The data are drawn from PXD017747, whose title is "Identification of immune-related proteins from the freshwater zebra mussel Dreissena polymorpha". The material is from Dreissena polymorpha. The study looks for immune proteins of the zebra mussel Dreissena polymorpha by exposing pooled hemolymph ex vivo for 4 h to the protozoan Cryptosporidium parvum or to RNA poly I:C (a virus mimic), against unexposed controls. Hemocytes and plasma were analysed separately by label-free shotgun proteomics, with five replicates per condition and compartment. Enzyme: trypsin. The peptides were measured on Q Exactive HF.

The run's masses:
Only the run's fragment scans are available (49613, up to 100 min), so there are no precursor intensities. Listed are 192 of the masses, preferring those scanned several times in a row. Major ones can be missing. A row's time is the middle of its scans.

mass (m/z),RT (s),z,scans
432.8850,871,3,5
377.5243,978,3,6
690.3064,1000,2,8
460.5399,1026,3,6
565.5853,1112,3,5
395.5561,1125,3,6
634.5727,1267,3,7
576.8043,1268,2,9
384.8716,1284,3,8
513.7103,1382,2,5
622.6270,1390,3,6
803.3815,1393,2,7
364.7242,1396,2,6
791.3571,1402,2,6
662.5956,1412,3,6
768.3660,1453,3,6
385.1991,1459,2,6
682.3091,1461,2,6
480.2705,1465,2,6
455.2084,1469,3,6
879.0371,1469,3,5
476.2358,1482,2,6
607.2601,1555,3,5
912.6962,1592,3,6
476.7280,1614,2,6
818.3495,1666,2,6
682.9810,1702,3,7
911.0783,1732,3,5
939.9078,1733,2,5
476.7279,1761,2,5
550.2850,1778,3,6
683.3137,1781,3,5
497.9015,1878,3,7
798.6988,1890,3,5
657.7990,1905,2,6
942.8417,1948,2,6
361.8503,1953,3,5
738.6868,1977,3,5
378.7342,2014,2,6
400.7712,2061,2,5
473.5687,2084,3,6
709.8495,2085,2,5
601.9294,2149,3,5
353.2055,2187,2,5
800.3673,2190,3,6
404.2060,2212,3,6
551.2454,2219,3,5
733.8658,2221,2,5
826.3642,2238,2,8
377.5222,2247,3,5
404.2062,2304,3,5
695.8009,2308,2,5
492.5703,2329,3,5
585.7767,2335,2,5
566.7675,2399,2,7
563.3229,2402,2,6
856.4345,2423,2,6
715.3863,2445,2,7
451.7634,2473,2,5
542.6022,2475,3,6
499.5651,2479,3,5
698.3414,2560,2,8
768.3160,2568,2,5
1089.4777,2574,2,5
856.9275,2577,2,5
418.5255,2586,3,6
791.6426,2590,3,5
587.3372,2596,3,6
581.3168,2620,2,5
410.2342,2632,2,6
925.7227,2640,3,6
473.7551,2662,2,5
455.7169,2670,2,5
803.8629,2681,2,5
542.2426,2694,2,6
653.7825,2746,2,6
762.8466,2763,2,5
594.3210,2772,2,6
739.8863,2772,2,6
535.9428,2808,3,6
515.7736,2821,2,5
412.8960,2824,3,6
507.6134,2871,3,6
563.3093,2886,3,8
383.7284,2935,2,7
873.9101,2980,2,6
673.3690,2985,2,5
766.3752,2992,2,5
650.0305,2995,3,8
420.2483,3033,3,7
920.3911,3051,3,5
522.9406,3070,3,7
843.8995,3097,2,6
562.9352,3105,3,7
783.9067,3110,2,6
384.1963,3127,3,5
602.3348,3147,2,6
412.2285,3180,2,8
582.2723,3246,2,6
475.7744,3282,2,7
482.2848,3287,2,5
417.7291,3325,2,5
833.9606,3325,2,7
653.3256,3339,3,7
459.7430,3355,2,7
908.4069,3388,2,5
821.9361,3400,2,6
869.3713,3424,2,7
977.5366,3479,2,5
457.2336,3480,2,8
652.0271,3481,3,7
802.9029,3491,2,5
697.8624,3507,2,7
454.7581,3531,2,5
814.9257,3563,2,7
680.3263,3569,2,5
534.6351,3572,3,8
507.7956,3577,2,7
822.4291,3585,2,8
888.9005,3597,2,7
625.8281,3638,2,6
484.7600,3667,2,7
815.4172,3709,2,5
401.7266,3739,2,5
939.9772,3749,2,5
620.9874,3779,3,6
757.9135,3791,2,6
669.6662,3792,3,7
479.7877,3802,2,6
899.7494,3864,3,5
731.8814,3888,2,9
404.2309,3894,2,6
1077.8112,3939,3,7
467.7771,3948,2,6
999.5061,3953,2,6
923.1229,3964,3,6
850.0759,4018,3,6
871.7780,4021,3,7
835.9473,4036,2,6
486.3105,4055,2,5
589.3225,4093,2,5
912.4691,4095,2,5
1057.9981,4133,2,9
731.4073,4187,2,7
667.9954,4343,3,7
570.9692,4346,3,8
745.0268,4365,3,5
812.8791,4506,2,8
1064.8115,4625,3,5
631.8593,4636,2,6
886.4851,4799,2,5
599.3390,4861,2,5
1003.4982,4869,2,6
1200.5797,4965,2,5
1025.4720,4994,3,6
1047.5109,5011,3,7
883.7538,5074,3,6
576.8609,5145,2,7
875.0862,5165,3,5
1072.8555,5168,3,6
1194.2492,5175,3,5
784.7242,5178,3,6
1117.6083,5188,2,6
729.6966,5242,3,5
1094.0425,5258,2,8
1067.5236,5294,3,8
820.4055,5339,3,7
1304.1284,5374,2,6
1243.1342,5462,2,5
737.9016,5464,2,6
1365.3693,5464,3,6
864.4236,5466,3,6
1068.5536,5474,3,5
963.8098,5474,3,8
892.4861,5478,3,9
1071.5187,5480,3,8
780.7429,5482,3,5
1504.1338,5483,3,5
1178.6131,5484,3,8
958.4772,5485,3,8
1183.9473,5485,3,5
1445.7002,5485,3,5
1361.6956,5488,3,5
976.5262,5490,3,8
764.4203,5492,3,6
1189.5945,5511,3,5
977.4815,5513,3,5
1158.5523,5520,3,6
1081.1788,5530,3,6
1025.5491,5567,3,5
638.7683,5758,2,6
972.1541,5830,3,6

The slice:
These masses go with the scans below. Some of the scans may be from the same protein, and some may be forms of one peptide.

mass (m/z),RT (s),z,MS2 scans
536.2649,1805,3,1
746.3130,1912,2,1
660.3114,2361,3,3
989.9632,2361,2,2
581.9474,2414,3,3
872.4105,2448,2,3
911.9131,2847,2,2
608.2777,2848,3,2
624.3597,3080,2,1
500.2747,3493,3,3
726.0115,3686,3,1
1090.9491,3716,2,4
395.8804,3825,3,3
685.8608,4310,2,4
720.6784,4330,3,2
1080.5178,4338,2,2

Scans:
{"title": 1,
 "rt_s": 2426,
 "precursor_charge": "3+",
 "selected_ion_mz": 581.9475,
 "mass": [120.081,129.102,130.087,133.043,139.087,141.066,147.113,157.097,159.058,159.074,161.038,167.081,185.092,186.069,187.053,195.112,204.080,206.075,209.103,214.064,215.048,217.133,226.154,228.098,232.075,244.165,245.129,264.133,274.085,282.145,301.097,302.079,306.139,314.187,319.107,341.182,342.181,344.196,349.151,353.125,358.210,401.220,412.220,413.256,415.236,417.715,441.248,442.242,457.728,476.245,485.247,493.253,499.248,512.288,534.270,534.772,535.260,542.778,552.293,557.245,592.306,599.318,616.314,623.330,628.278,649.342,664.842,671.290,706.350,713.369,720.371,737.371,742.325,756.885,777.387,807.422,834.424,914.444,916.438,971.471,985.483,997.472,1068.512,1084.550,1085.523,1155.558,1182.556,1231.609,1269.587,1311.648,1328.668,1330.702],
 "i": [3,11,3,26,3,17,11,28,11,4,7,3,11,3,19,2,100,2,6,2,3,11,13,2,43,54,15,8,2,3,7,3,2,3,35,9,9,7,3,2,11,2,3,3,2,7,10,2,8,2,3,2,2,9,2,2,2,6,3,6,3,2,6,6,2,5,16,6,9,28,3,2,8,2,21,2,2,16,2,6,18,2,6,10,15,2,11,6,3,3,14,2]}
Ions assigned:
y1 147.113
y2 244.165
y3 358.210
y5 592.306
y6 706.350
y7 777.387
y8 914.444
y8^2+ 457.728
y9 985.483
y9^2+ 493.253
y10 1084.550
y10^2+ 542.778
y11 1231.609
y11^2+ 616.314
y12 1328.668
y12^2+ 664.842
y13^2+ 713.369
y14^2+ 756.885
b2 232.075
b3 319.107
y1-H2O 129.102
y1-NH3 130.087
y2-H2O 226.154
y3-NH3 341.182
y4-NH3 412.220
y10-NH3^2+ 534.270
y12-NH3 1311.648
b2-H2O 214.064
b3-H2O 301.097
b14-NH3^2+ 742.325
a1 133.043
a2 204.080
internal-SP-CO 157.097
internal-SP-H2O 167.081
internal-SP 185.092
internal-PP 195.112
internal-AH 209.103
internal-PF-CO 217.133
internal-PF 245.129
internal-SPP-H2O 264.133
internal-SPP 282.145
internal-PPF 342.181
internal-PFV 344.196
internal-ANY 349.151
internal-PFVA 415.236
internal-PPFV 441.248
internal-PPFVA 512.288
internal-PFVAH 552.293
internal-PFVAHA 623.330
internal-PPFVAH 649.342
imm. F 120.081
y10-NH3^2+ isotope 534.772
Candidate sequences:
* C(cam)ASPPFVAHANYANPK [very high, 99%]

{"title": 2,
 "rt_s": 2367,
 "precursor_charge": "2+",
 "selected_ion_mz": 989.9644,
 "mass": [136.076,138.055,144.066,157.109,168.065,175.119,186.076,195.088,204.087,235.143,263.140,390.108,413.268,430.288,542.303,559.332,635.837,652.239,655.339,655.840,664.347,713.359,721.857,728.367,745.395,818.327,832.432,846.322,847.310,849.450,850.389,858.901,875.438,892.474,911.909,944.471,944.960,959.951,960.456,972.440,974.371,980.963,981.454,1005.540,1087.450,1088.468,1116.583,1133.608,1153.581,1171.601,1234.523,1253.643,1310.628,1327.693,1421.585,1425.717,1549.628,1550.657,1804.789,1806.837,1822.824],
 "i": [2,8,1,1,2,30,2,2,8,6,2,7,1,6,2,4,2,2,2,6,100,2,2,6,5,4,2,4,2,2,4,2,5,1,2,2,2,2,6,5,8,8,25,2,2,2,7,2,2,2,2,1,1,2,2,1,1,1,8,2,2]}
Ions assigned:
y1 175.119
y3 430.288
y4 559.332
y6 745.395
y7 892.474
y8 1005.540
y9 1133.608
y10^2+ 635.837
y11 1327.693
y11^2+ 664.347
y12^2+ 721.857
y14^2+ 858.901
b2 263.140
b5 652.239
b7 846.322
b8 974.371
b9 1087.450
b10 1234.523
b13 1549.628
b15 1804.789
y1-H2O 157.109
y3-NH3 413.268
y4-NH3 542.303
y6-NH3 728.367
y7-NH3 875.438
y9-NH3 1116.583
y10-NH3 1253.643
y11-H2O^2+ 655.339
y11-NH3^2+ 655.840
y12-NH3^2+ 713.359
y14-NH3^2+ 850.389
a2 235.143
a7 818.327
parent-H2O^2+ 980.963
parent-NH3^2+ 981.454
internal-GH 195.088
internal-C(cam)ND 390.108
imm. Y 136.076
Candidate sequences:
* YVC(cam)NDGHQLFGEEVRR [very high, 99%]

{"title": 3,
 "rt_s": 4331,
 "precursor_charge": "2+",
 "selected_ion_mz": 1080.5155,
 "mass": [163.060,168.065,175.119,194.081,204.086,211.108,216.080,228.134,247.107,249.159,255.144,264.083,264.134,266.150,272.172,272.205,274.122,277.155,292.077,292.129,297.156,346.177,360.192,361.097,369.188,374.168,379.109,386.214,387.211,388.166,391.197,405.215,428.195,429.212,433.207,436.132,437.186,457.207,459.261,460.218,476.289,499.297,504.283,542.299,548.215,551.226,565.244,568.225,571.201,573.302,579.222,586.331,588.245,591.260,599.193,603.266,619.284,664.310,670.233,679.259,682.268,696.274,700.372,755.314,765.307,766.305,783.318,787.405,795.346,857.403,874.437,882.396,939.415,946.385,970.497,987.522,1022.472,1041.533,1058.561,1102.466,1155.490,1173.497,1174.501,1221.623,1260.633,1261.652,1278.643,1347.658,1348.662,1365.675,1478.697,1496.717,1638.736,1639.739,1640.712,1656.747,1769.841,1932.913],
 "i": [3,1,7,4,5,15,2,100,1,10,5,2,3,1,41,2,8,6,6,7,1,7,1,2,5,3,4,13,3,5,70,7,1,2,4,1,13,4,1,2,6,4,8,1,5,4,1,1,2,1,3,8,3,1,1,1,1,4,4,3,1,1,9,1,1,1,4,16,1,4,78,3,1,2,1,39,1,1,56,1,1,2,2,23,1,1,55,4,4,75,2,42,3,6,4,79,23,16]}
Ions assigned:
y1 175.119
y2 272.172
y3 386.214
y4 499.297
y5 586.331
y6 700.372
y7 787.405
y8 874.437
y9 987.522
y10 1058.561
y11 1221.623
y12 1278.643
y13 1365.675
y14 1496.717
y15 1656.747
y16 1769.841
b2 228.134
b3 391.197
b4 504.283
b5 664.310
b6 795.346
b9 1102.466
b10 1173.497
y2-NH3 255.144
y3-NH3 369.188
y8-NH3 857.403
y9-NH3 970.497
y10-NH3 1041.533
y12-H2O 1260.633
y13-H2O 1347.658
y14-H2O 1478.697
y15-H2O 1638.736
y18-NH3^2+ 1022.472
b2-NH3 211.108
b3-NH3 374.168
b10-H2O 1155.490
a4 476.289
internal-YI-CO 249.159
internal-C(cam)M-CO 264.083
internal-QY-CO 264.134
internal-IC(cam) 274.122
internal-YI 277.155
internal-C(cam)M 292.077
internal-QY 292.129
internal-C(cam)MS-H2O 361.097
internal-C(cam)MS 379.109
internal-QYI 405.215
internal-NSLN 429.212
internal-C(cam)MSG 436.132
internal-YIC(cam) 437.186
internal-QYIC(cam) 565.244
internal-YIC(cam)M 568.225
b10 isotope 1174.501
y13-H2O isotope 1348.662
y15-H2O isotope 1639.739
Candidate sequences:
* VQYIC(cam)MSGYAISSNSLNPR [very high, 99%]

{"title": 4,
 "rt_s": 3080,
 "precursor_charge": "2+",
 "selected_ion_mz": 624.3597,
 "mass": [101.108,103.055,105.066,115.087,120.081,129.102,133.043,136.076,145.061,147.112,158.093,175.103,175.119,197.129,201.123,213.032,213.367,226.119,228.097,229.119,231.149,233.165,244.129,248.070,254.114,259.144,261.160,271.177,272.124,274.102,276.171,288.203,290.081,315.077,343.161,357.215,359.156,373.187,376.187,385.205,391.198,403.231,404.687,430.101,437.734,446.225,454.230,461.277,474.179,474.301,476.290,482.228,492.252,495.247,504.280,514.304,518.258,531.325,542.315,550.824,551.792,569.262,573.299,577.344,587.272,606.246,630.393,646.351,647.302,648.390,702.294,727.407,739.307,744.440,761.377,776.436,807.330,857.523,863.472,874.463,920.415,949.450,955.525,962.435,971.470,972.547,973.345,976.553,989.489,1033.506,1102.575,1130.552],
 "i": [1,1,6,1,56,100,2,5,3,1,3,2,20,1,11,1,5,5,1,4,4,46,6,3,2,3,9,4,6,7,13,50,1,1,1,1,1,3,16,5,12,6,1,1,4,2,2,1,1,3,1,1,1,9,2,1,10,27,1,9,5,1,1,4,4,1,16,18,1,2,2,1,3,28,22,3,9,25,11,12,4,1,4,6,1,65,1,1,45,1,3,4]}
Ions assigned:
y1 175.119
y2 288.203
y4 474.301
y5 531.325
y6 630.393
y7 744.440
y8 857.523
y9 972.547
y10^2+ 550.824
b2 276.171
b3 391.198
b4 504.280
y1-NH3 158.093
y2-NH3 271.177
y5-NH3 514.304
y7-NH3 727.407
y9-NH3 955.525
y10-NH3^2+ 542.315
b2-NH3 259.144
b3-H2O 373.187
a4 476.290
internal-GS 145.061
internal-DL-CO 201.123
internal-DL 229.119
internal-KD 244.129
internal-DLN 343.161
internal-KDL 357.215
imm. K 101.108
imm. F 120.081
Candidate sequences:
* FKDLNVGSVIR [very high, 99%]
Likely also present: FIDIDKDDLR, 2+, precursor 625.32. Ions: b2 261.160, b3 376.187, y3 403.231, y4 518.258, y5 646.351, y6 761.377, y7 874.463, y8 989.489, y9 1102.575

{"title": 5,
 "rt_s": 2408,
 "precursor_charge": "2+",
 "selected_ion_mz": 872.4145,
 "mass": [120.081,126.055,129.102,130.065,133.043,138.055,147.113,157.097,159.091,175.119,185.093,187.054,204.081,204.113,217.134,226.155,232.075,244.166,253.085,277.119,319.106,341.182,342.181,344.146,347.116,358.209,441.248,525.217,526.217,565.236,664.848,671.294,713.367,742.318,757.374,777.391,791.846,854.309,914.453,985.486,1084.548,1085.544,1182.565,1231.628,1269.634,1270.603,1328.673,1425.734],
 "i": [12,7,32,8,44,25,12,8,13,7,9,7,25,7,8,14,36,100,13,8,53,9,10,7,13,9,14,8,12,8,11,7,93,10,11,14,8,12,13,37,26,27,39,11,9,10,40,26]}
Same neutral mass as scan 1, in a different charge state and at about the same time. Shared peaks include that scan's y7, y8, y9, y10, y11, y12, y12^2+ and y13^2+.
Ions assigned:
y1 147.113
y2 244.166
y3 358.209
y7 777.391
y8 914.453
y9 985.486
y10 1084.548
y11 1231.628
y12 1328.673
y12^2+ 664.848
y13 1425.734
y13^2+ 713.367
b2 232.075
b3 319.106
y1-H2O 129.102
y2-H2O 226.155
y3-NH3 341.182
b14-NH3^2+ 742.318
a1 133.043
a2 204.081
internal-SP-CO 157.097
internal-SP 185.093
internal-PPF 342.181
internal-PPFV 441.248
imm. F 120.081
y10 isotope 1085.544
Candidate sequences:
* C(cam)ASPPFVAHANYANPK [very high, 99%]

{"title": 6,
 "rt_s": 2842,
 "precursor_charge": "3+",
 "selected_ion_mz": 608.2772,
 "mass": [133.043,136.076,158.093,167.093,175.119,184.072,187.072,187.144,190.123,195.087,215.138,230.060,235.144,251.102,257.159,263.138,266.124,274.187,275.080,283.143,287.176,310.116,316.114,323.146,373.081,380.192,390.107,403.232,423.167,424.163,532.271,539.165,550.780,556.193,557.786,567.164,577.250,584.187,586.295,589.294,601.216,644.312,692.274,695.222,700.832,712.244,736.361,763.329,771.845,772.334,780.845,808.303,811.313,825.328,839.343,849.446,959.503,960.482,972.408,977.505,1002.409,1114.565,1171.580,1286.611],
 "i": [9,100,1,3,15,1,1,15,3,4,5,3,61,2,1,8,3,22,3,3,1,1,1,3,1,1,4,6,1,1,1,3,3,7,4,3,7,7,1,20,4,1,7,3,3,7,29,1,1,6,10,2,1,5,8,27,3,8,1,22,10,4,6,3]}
Compared with scan 2, this peptide measures about 156.10 Da lighter. Shared peaks include that scan's b2 and y1. Shifted by that mass: scan 2's y3 to 274.187 (y2 here), y4 to 403.232 (y3 here), y6 to 589.294 (y5 here), y7 to 736.361 (y6 here), y8 to 849.446 (y7 here).
Ions assigned:
y1 175.119
y2 274.187
y3 403.232
y4 532.271
y5 589.294
y6 736.361
y7 849.446
y8 977.505
y9 1114.565
y9^2+ 557.786
y10 1171.580
y10^2+ 586.295
y11 1286.611
y12^2+ 700.832
y13^2+ 780.845
b2 263.138
b3 423.167
y1-NH3 158.093
y2-NH3 257.159
y8-H2O 959.503
y8-NH3 960.482
y13-H2O^2+ 771.845
y13-NH3^2+ 772.334
a2 235.144
internal-GH-CO 167.093
internal-GE 187.072
internal-GH 195.087
internal-HQ 266.124
internal-C(cam)N 275.080
internal-DGH 310.116
internal-GEE 316.114
internal-GHQ 323.146
internal-C(cam)ND 390.107
imm. C(cam) 133.043
imm. Y 136.076
Candidate sequences:
* YVC(cam)NDGHQLFGEEVR [very high, 99%]

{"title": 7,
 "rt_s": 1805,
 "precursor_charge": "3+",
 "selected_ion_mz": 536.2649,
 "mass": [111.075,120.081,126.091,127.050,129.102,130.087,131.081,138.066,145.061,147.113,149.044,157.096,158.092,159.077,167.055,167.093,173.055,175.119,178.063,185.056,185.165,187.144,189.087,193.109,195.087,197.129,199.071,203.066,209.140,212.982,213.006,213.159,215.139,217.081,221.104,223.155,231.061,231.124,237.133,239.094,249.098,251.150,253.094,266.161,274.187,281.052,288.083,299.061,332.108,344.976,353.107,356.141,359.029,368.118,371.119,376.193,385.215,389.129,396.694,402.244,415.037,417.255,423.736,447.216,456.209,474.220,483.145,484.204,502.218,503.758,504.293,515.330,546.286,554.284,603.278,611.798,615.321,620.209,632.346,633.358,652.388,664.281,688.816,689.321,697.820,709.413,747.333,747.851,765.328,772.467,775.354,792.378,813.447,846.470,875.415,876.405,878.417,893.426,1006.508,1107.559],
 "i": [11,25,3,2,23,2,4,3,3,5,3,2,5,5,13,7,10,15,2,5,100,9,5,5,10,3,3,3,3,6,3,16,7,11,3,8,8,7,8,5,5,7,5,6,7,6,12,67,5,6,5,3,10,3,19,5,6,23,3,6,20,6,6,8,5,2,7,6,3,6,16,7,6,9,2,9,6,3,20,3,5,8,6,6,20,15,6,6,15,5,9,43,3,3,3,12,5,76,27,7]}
Ions assigned:
y1 147.113
y3 417.255
y4 504.293
y5 632.346
y6 792.378
y6^2+ 396.694
y7 893.426
y7^2+ 447.216
y8 1006.508
y8^2+ 503.758
y9 1107.559
y9^2+ 554.284
y10^2+ 611.798
y12^2+ 697.820
b2 213.159
y1-H2O 129.102
y1-NH3 130.087
y5-NH3 615.321
y6-NH3 775.354
y7-H2O 875.415
y7-NH3 876.405
y10-NH3^2+ 603.278
y12-H2O^2+ 688.816
a2 185.165
internal-GD-CO 145.061
internal-VG 157.096
internal-GD 173.055
internal-TL-CO 187.144
internal-DT-CO 189.087
internal-TL-H2O 197.129
internal-DT-H2O 199.071
internal-DD-CO 203.066
internal-TL 215.139
internal-DT 217.081
internal-DD 231.061
internal-GDD 288.083
internal-DDT 332.108
internal-GDDT 389.129
y12-H2O^2+ isotope 689.321
Candidate sequences:
* LVGDDTLTC(cam)QSNRK [very high, 99%]

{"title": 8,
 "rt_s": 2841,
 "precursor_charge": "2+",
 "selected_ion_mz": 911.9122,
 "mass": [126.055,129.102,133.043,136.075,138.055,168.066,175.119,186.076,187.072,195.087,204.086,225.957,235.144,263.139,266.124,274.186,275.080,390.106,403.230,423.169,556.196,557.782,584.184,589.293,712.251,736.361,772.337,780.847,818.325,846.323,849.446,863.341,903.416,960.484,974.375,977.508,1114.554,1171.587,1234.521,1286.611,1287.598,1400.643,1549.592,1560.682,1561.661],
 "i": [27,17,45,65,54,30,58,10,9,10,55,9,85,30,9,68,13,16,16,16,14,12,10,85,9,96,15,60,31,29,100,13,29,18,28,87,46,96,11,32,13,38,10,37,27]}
Same neutral mass as scan 6, at another charge and at about the same time. The peaks in common include that scan's y6, y7, y8, y9, y9^2+, y10, y11 and y13^2+.
Ions assigned:
y1 175.119
y2 274.186
y3 403.230
y5 589.293
y6 736.361
y7 849.446
y8 977.508
y9 1114.554
y9^2+ 557.782
y10 1171.587
y11 1286.611
y12 1400.643
y13 1560.682
y13^2+ 780.847
b2 263.139
b3 423.169
b7 846.323
b8 974.375
b10 1234.521
y8-NH3 960.484
y13-NH3^2+ 772.337
a2 235.144
a7 818.325
internal-GE 187.072
internal-GH 195.087
internal-HQ 266.124
internal-C(cam)N 275.080
internal-C(cam)ND 390.106
imm. C(cam) 133.043
imm. Y 136.075
Candidate sequences:
* YVC(cam)NDGHQLFGEEVR [very high, 99%]

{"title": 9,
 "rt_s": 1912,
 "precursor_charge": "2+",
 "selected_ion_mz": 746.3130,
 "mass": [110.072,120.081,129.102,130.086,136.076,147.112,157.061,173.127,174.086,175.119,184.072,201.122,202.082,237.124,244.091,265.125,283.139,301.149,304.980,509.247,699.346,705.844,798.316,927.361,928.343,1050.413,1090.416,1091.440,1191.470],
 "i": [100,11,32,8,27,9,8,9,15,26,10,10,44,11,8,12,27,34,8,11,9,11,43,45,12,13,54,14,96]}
Ions assigned:
y1 175.119
y4 509.247
y6 798.316
y7 927.361
y8 1090.416
y9 1191.470
b2 202.082
b3 301.149
b2-H2O 184.072
b3-H2O 283.139
a2 174.086
internal-VT-CO 173.127
internal-VT 201.122
internal-EN 244.091
imm. Y 136.076
Candidate sequences:
* NSVTYEC(cam)ENGYR [very high, 99%]

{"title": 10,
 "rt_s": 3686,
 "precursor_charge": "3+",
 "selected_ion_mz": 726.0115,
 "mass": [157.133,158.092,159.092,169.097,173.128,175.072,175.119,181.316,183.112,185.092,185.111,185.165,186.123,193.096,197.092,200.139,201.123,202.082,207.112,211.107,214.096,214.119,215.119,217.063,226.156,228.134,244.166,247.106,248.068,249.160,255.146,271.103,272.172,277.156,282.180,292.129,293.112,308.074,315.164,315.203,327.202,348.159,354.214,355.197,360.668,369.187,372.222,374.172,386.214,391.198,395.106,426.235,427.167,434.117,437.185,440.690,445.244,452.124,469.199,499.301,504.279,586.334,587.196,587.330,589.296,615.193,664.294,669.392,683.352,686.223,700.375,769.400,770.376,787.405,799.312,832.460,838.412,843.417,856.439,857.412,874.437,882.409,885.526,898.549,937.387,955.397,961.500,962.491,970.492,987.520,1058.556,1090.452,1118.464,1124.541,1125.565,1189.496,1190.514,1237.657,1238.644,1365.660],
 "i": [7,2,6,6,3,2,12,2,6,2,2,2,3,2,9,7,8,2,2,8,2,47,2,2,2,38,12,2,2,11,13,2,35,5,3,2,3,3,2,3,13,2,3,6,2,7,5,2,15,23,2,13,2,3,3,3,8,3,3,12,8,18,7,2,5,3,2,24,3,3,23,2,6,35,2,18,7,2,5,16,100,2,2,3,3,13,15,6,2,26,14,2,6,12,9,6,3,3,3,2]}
Compared with scan 3, this peptide measures about 16.00 Da heavier. Recurring here: that scan's y4, y5, y6, y7, y8, y9, y10 and y13. Shifted by that mass: scan 3's b9 to 1118.464, b10 to 1189.496.
Ions assigned:
y1 175.119
y2 272.172
y3 386.214
y4 499.301
y5 586.334
y6 700.375
y7 787.405
y8 874.437
y9 987.520
y10 1058.556
y13 1365.660
b2 228.134
b3 391.198
b4 504.279
b8 955.397
b9 1118.464
b10 1189.496
y1-NH3 158.092
y2-NH3 255.146
y3-NH3 369.187
y7-H2O 769.400
y7-NH3 770.376
y8-NH3 857.412
y9-NH3 970.492
b2-NH3 211.107
b3-NH3 374.172
b8-H2O 937.387
a2 200.139
internal-IS-CO 173.128
internal-SS 175.072
internal-IS-H2O 183.112
internal-IS 201.123
internal-SN 202.082
internal-YI-CO 249.160
internal-YI 277.156
internal-QY 292.129
internal-C(cam)M(ox) 308.074
internal-NSL 315.164
internal-C(cam)M(ox)S 395.106
internal-YIC(cam) 437.185
internal-C(cam)M(ox)SG 452.124
Candidate sequences:
* VQYIC(cam)M(ox)SGYAISSNSLNPR [very high, 99%]

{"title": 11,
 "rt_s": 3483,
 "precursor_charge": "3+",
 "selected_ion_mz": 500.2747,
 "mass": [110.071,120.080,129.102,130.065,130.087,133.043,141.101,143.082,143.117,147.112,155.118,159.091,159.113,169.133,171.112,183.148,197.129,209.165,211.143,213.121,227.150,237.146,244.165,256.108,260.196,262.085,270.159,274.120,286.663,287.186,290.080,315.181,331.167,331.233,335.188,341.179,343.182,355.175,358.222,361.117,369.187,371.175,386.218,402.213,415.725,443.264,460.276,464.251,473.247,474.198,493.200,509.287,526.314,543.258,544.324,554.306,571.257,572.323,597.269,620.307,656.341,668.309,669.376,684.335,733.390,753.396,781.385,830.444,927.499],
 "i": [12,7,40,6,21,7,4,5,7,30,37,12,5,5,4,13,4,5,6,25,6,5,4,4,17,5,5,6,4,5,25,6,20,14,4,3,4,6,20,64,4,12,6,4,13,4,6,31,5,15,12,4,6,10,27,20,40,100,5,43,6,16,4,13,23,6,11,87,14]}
Ions assigned:
y1 147.112
y2 260.196
y3 331.233
y4 460.276
y5 620.307
y6 733.390
y7 830.444
y7^2+ 415.725
y8 927.499
y8^2+ 464.251
b2 315.181
b3 402.213
b5 572.323
b5^2+ 286.663
b6 669.376
b6^2+ 335.188
y1-H2O 129.102
y1-NH3 130.087
b5-H2O 554.306
a2 287.186
a5 544.324
internal-VA-CO 143.117
internal-VA 171.112
internal-PL-CO 183.148
internal-PL 211.143
internal-WS-H2O 256.108
internal-C(cam)E-CO 262.085
internal-WS 274.120
internal-C(cam)E 290.080
internal-C(cam)EA 361.117
internal-PLC(cam) 371.175
internal-LC(cam)EA 474.198
internal-PLC(cam)EA 571.257
internal-PPLC(cam)E 597.269
internal-PPLC(cam)EA 668.309
internal-PLC(cam)EAI 684.335
imm. C(cam) 133.043
imm. W 159.091
Candidate sequences:
* KWSVAPPLC(cam)EAIK [very high, 99%]

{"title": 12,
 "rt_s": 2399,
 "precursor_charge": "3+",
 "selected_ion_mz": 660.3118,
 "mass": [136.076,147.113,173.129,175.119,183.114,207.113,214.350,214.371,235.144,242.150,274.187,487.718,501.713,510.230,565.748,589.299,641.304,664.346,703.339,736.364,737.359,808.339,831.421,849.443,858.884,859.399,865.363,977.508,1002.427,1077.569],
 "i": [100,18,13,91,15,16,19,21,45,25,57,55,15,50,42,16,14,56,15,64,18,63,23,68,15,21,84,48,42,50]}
Against scan 8, the neutral mass is about 156.10 Da heavier. Recurring here: scan 8's y1, y2, y5, y6, y7 and y8. Moved by the same mass: scan 8's b7 to 1002.427 (b8 here).
Ions assigned:
y1 175.119
y2 274.187
y5 589.299
y6 736.364
y7 849.443
y8 977.508
b6 808.339
b7 865.363
b8 1002.427
b8^2+ 501.713
b9^2+ 565.748
internal-QL 242.150
imm. Y 136.076
Candidate sequences:
* RYVC(cam)NDGHQLFGEEVR [very high, 99%]

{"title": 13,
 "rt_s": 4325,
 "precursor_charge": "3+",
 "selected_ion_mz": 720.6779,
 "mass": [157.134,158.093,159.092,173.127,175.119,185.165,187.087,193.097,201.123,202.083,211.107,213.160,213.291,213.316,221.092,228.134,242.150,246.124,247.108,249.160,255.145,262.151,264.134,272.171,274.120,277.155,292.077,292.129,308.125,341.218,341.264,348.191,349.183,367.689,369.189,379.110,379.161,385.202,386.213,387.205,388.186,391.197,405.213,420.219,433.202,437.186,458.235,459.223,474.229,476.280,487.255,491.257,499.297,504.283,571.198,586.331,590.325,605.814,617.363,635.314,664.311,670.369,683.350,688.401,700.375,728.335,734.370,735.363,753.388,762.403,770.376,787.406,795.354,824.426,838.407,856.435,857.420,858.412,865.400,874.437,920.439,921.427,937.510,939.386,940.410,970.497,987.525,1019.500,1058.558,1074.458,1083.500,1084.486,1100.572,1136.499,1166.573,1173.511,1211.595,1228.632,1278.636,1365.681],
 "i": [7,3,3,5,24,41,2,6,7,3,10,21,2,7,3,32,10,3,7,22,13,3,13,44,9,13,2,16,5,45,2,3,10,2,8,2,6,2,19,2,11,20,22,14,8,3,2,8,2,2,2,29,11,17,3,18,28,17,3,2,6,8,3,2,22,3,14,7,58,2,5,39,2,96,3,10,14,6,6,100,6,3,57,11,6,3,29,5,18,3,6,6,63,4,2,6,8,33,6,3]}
The same neutral mass as scan 3, at another charge and at about the same time. The peaks in common include that scan's y5, y6, y7, y8, y9, y10, y12 and y13.
Ions assigned:
y1 175.119
y2 272.171
y3 386.213
y4 499.297
y5 586.331
y6 700.375
y7 787.406
y8 874.437
y9 987.525
y10 1058.558
y12 1278.636
y13 1365.681
y13^2+ 683.350
b2 228.134
b3 391.197
b4 504.283
b5 664.311
b6 795.354
b10 1173.511
y1-NH3 158.093
y2-NH3 255.145
y3-NH3 369.189
y7-NH3 770.376
y7-H2O^2+ 385.202
y8-H2O 856.435
y8-NH3 857.420
y9-NH3 970.497
b2-NH3 211.107
b4-NH3 487.255
internal-GYA 292.129
internal-SGY 308.125
internal-YAI 348.191
internal-C(cam)MS 379.110
internal-SGYA 379.161
internal-QYI 405.213
internal-YIC(cam) 437.186
Candidate sequences:
* VQYIC(cam)MSGYAISSNSLNPR [very high, 99%]
Likely also present: VIQYLAYVAASSR, 2+, precursor 720.90. Ions: b2 213.160, y2 262.151, b3 341.218, y3 349.183, y4 420.219, y5 491.257, y6 590.325, b5 617.363, b6 688.401, y7 753.388, y8 824.426, y9 937.510, y10 1100.572, y11 1228.632

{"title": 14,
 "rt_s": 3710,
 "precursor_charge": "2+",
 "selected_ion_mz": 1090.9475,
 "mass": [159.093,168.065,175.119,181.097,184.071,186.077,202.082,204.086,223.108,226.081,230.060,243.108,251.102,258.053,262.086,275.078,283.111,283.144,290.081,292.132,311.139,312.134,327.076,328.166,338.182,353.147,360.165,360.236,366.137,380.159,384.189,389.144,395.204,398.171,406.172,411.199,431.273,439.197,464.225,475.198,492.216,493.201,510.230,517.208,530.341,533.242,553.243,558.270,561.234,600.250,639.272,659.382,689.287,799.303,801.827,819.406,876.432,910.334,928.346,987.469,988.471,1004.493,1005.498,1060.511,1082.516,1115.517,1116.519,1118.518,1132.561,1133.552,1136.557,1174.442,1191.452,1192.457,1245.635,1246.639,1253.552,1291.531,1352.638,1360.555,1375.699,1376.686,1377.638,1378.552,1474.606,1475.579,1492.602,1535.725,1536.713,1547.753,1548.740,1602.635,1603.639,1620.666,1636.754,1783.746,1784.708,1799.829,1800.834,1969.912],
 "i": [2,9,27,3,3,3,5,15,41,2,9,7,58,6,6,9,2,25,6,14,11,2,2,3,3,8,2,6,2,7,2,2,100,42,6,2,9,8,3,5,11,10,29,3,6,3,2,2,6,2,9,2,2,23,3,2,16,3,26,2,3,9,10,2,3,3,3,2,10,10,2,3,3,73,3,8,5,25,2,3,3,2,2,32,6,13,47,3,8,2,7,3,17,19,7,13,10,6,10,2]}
Ions assigned:
y1 175.119
y2 338.182
y3 395.204
y4 510.230
y5 639.272
y6 799.303
y7 928.346
y9 1192.457
y10 1291.531
y11 1378.552
y12 1492.602
y13 1620.666
b2 251.102
b3 398.171
b4 561.234
b5 689.287
b10 1253.552
y4-H2O 492.216
y4-NH3 493.201
y7-H2O 910.334
y9-H2O 1174.442
y11-H2O 1360.555
y12-NH3 1475.579
y13-H2O 1602.635
y13-NH3 1603.639
y13-H2O^2+ 801.827
b3-H2O 380.159
a2 223.108
a4 533.242
internal-NS-H2O 184.071
internal-NS 202.082
internal-QN 243.108
internal-EC(cam)-CO 262.086
internal-YF-CO 283.144
internal-EC(cam) 290.081
internal-YF 311.139
internal-YQN 406.172
internal-FYQ 439.197
internal-FYQN 553.243
Candidate sequences:
* SYFYQNSVTYEC(cam)EN(deam)GYR [very high, 99%]

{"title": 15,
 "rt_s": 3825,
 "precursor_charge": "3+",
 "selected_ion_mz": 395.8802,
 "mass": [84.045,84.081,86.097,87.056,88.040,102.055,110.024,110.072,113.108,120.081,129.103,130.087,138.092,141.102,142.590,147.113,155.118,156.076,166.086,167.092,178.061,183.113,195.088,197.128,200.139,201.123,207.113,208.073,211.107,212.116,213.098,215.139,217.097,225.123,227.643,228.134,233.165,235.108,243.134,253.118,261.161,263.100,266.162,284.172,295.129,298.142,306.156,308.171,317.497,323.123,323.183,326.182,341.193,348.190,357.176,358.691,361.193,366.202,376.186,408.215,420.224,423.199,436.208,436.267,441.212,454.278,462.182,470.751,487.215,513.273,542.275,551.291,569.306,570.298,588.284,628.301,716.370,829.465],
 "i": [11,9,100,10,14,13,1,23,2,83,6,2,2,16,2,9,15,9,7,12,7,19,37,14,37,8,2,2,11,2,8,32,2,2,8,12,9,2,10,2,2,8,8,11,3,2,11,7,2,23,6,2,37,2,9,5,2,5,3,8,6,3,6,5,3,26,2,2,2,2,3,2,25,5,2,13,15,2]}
Ions assigned:
y1 147.113
y2 284.172
y2^2+ 142.590
y3 341.193
y4 454.278
y4^2+ 227.643
y5 569.306
y6 716.370
y6^2+ 358.691
y7 829.465
b2 228.134
b3 357.176
y1-H2O 129.103
y1-NH3 130.087
y2-H2O 266.162
y3-H2O 323.183
y4-H2O 436.267
y5-H2O 551.291
y8-H2O^2+ 470.751
b2-NH3 211.107
a1 87.056
a2 200.139
internal-GH-CO 167.092
internal-GH 195.088
internal-LE-CO 215.139
internal-LE-H2O 225.123
internal-LF-CO 233.165
internal-FD-CO 235.108
internal-LE 243.134
internal-LF 261.161
internal-FD 263.100
internal-IGH 308.171
internal-LFD 376.186
internal-DIGH 423.199
imm. E-H2O 84.045
imm. K-NH3 84.081
imm. L/I 86.097
imm. D 88.040
imm. E 102.055
imm. H 110.072
imm. F 120.081
Candidate sequences:
* NLELFDIGHK [very high, 99%]

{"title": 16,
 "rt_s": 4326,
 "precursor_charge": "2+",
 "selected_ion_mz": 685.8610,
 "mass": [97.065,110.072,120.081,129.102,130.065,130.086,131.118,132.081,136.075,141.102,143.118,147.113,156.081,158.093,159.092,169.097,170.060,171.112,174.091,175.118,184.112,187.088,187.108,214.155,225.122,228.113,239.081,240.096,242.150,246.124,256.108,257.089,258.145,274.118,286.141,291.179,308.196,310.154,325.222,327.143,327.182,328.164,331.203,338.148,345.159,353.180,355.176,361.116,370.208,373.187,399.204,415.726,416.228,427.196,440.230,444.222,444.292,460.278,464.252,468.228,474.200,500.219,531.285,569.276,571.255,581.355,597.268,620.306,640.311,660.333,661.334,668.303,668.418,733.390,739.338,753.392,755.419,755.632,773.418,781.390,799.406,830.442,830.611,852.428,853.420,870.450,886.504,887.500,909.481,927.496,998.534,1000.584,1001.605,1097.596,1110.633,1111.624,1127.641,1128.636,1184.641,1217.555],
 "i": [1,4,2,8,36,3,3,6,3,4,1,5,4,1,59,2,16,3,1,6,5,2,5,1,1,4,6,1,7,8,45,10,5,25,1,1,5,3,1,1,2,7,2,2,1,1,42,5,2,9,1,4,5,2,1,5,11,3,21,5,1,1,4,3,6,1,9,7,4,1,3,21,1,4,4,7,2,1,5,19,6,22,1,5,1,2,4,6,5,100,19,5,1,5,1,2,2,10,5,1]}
Compared with scan 11, the neutral mass is about 128.09 Da lighter. The peaks in common include that scan's y1, y4, y5, y6, y7, y7^2+, y8 and y8^2+. Moved by the same mass: scan 11's b3 to 274.118 (b2 here), b5 to 444.222 (b4 here).
Ions assigned:
y1 147.113
y4 460.278
y5 620.306
y6 733.390
y7 830.442
y7^2+ 415.726
y8 927.496
y8^2+ 464.252
y9 998.534
y10 1097.596
y11 1184.641
b2 274.118
b3 373.187
b4 444.222
y1-H2O 129.102
y1-NH3 130.086
y8-H2O 909.481
b2-H2O 256.108
b3-H2O 355.176
a2 246.124
a4 416.228
internal-AP-CO 141.102
internal-VA-CO 143.118
internal-AP 169.097
internal-VA 171.112
internal-SV 187.108
internal-SVA 258.145
internal-PPL 308.196
internal-C(cam)EA 361.116
internal-PPLC(cam) 468.228
internal-LC(cam)EA 474.200
internal-PLC(cam)E 500.219
internal-PLC(cam)EA 571.255
internal-PPLC(cam)E 597.268
internal-PPLC(cam)EA 668.303
imm. W 159.092
Candidate sequences:
* WSVAPPLC(cam)EAIK [very high, 99%]

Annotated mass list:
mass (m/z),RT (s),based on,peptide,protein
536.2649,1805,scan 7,LVGDDTLTC(cam)QSNRK,"Sushi, von Willebrand factor type A, EGF and pentraxin domain-containing protein 1 (A0A9D3Y9T2) (or a close relative)"
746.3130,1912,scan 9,NSVTYEC(cam)ENGYR,"Sushi, von Willebrand factor type A, EGF and pentraxin domain-containing protein 1 (A0A9D3Y9T2)"
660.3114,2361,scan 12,RYVC(cam)NDGHQLFGEEVR,"Sushi, von Willebrand factor type A, EGF and pentraxin domain-containing protein 1 (A0A9D3Y9T2)"
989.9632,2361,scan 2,YVC(cam)NDGHQLFGEEVRR,"Sushi, von Willebrand factor type A, EGF and pentraxin domain-containing protein 1 (A0A9D3Y9T2)"
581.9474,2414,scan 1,C(cam)ASPPFVAHANYANPK,"Sushi, von Willebrand factor type A, EGF and pentraxin domain-containing protein 1 (A0A9D3Y9T2)"
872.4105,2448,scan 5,C(cam)ASPPFVAHANYANPK,"Sushi, von Willebrand factor type A, EGF and pentraxin domain-containing protein 1 (A0A9D3Y9T2)"
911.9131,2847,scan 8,YVC(cam)NDGHQLFGEEVR,"Sushi, von Willebrand factor type A, EGF and pentraxin domain-containing protein 1 (A0A9D3Y9T2)"
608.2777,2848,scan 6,YVC(cam)NDGHQLFGEEVR,"Sushi, von Willebrand factor type A, EGF and pentraxin domain-containing protein 1 (A0A9D3Y9T2)"
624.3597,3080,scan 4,FKDLNVGSVIR,"Sushi, von Willebrand factor type A, EGF and pentraxin domain-containing protein 1 (A0A9D3Y9T2)"
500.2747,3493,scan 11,KWSVAPPLC(cam)EAIK,"Sushi, von Willebrand factor type A, EGF and pentraxin domain-containing protein 1 (A0A9D3Y9T2)"
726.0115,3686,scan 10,VQYIC(cam)M(ox)SGYAISSNSLNPR,"Sushi, von Willebrand factor type A, EGF and pentraxin domain-containing protein 1 (A0A9D3Y9T2)"
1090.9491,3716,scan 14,SYFYQNSVTYEC(cam)EN(deam)GYR,"Sushi, von Willebrand factor type A, EGF and pentraxin domain-containing protein 1 (A0A9D3Y9T2)"
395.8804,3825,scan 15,NLELFDIGHK,"Sushi, von Willebrand factor type A, EGF and pentraxin domain-containing protein 1 (A0A9D3Y9T2)"
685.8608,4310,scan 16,WSVAPPLC(cam)EAIK,"Sushi, von Willebrand factor type A, EGF and pentraxin domain-containing protein 1 (A0A9D3Y9T2)"
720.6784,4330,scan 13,VQYIC(cam)MSGYAISSNSLNPR,"Sushi, von Willebrand factor type A, EGF and pentraxin domain-containing protein 1 (A0A9D3Y9T2)"
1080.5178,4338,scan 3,VQYIC(cam)MSGYAISSNSLNPR,"Sushi, von Willebrand factor type A, EGF and pentraxin domain-containing protein 1 (A0A9D3Y9T2)"

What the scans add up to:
- Scans 1, 2, 3, 4, 5, 6, 7, 8, 9, 10, 11, 12, 13, 14, 15 and 16: 12 peptides of Sushi, von Willebrand factor type A, EGF and pentraxin domain-containing protein 1 (DPMN_082738, A0A9D3Y9T2). These scans cover residues 2037-2124 and 2219-2245 of its 3661 residues. 1 of the peptides could also come from a close relative.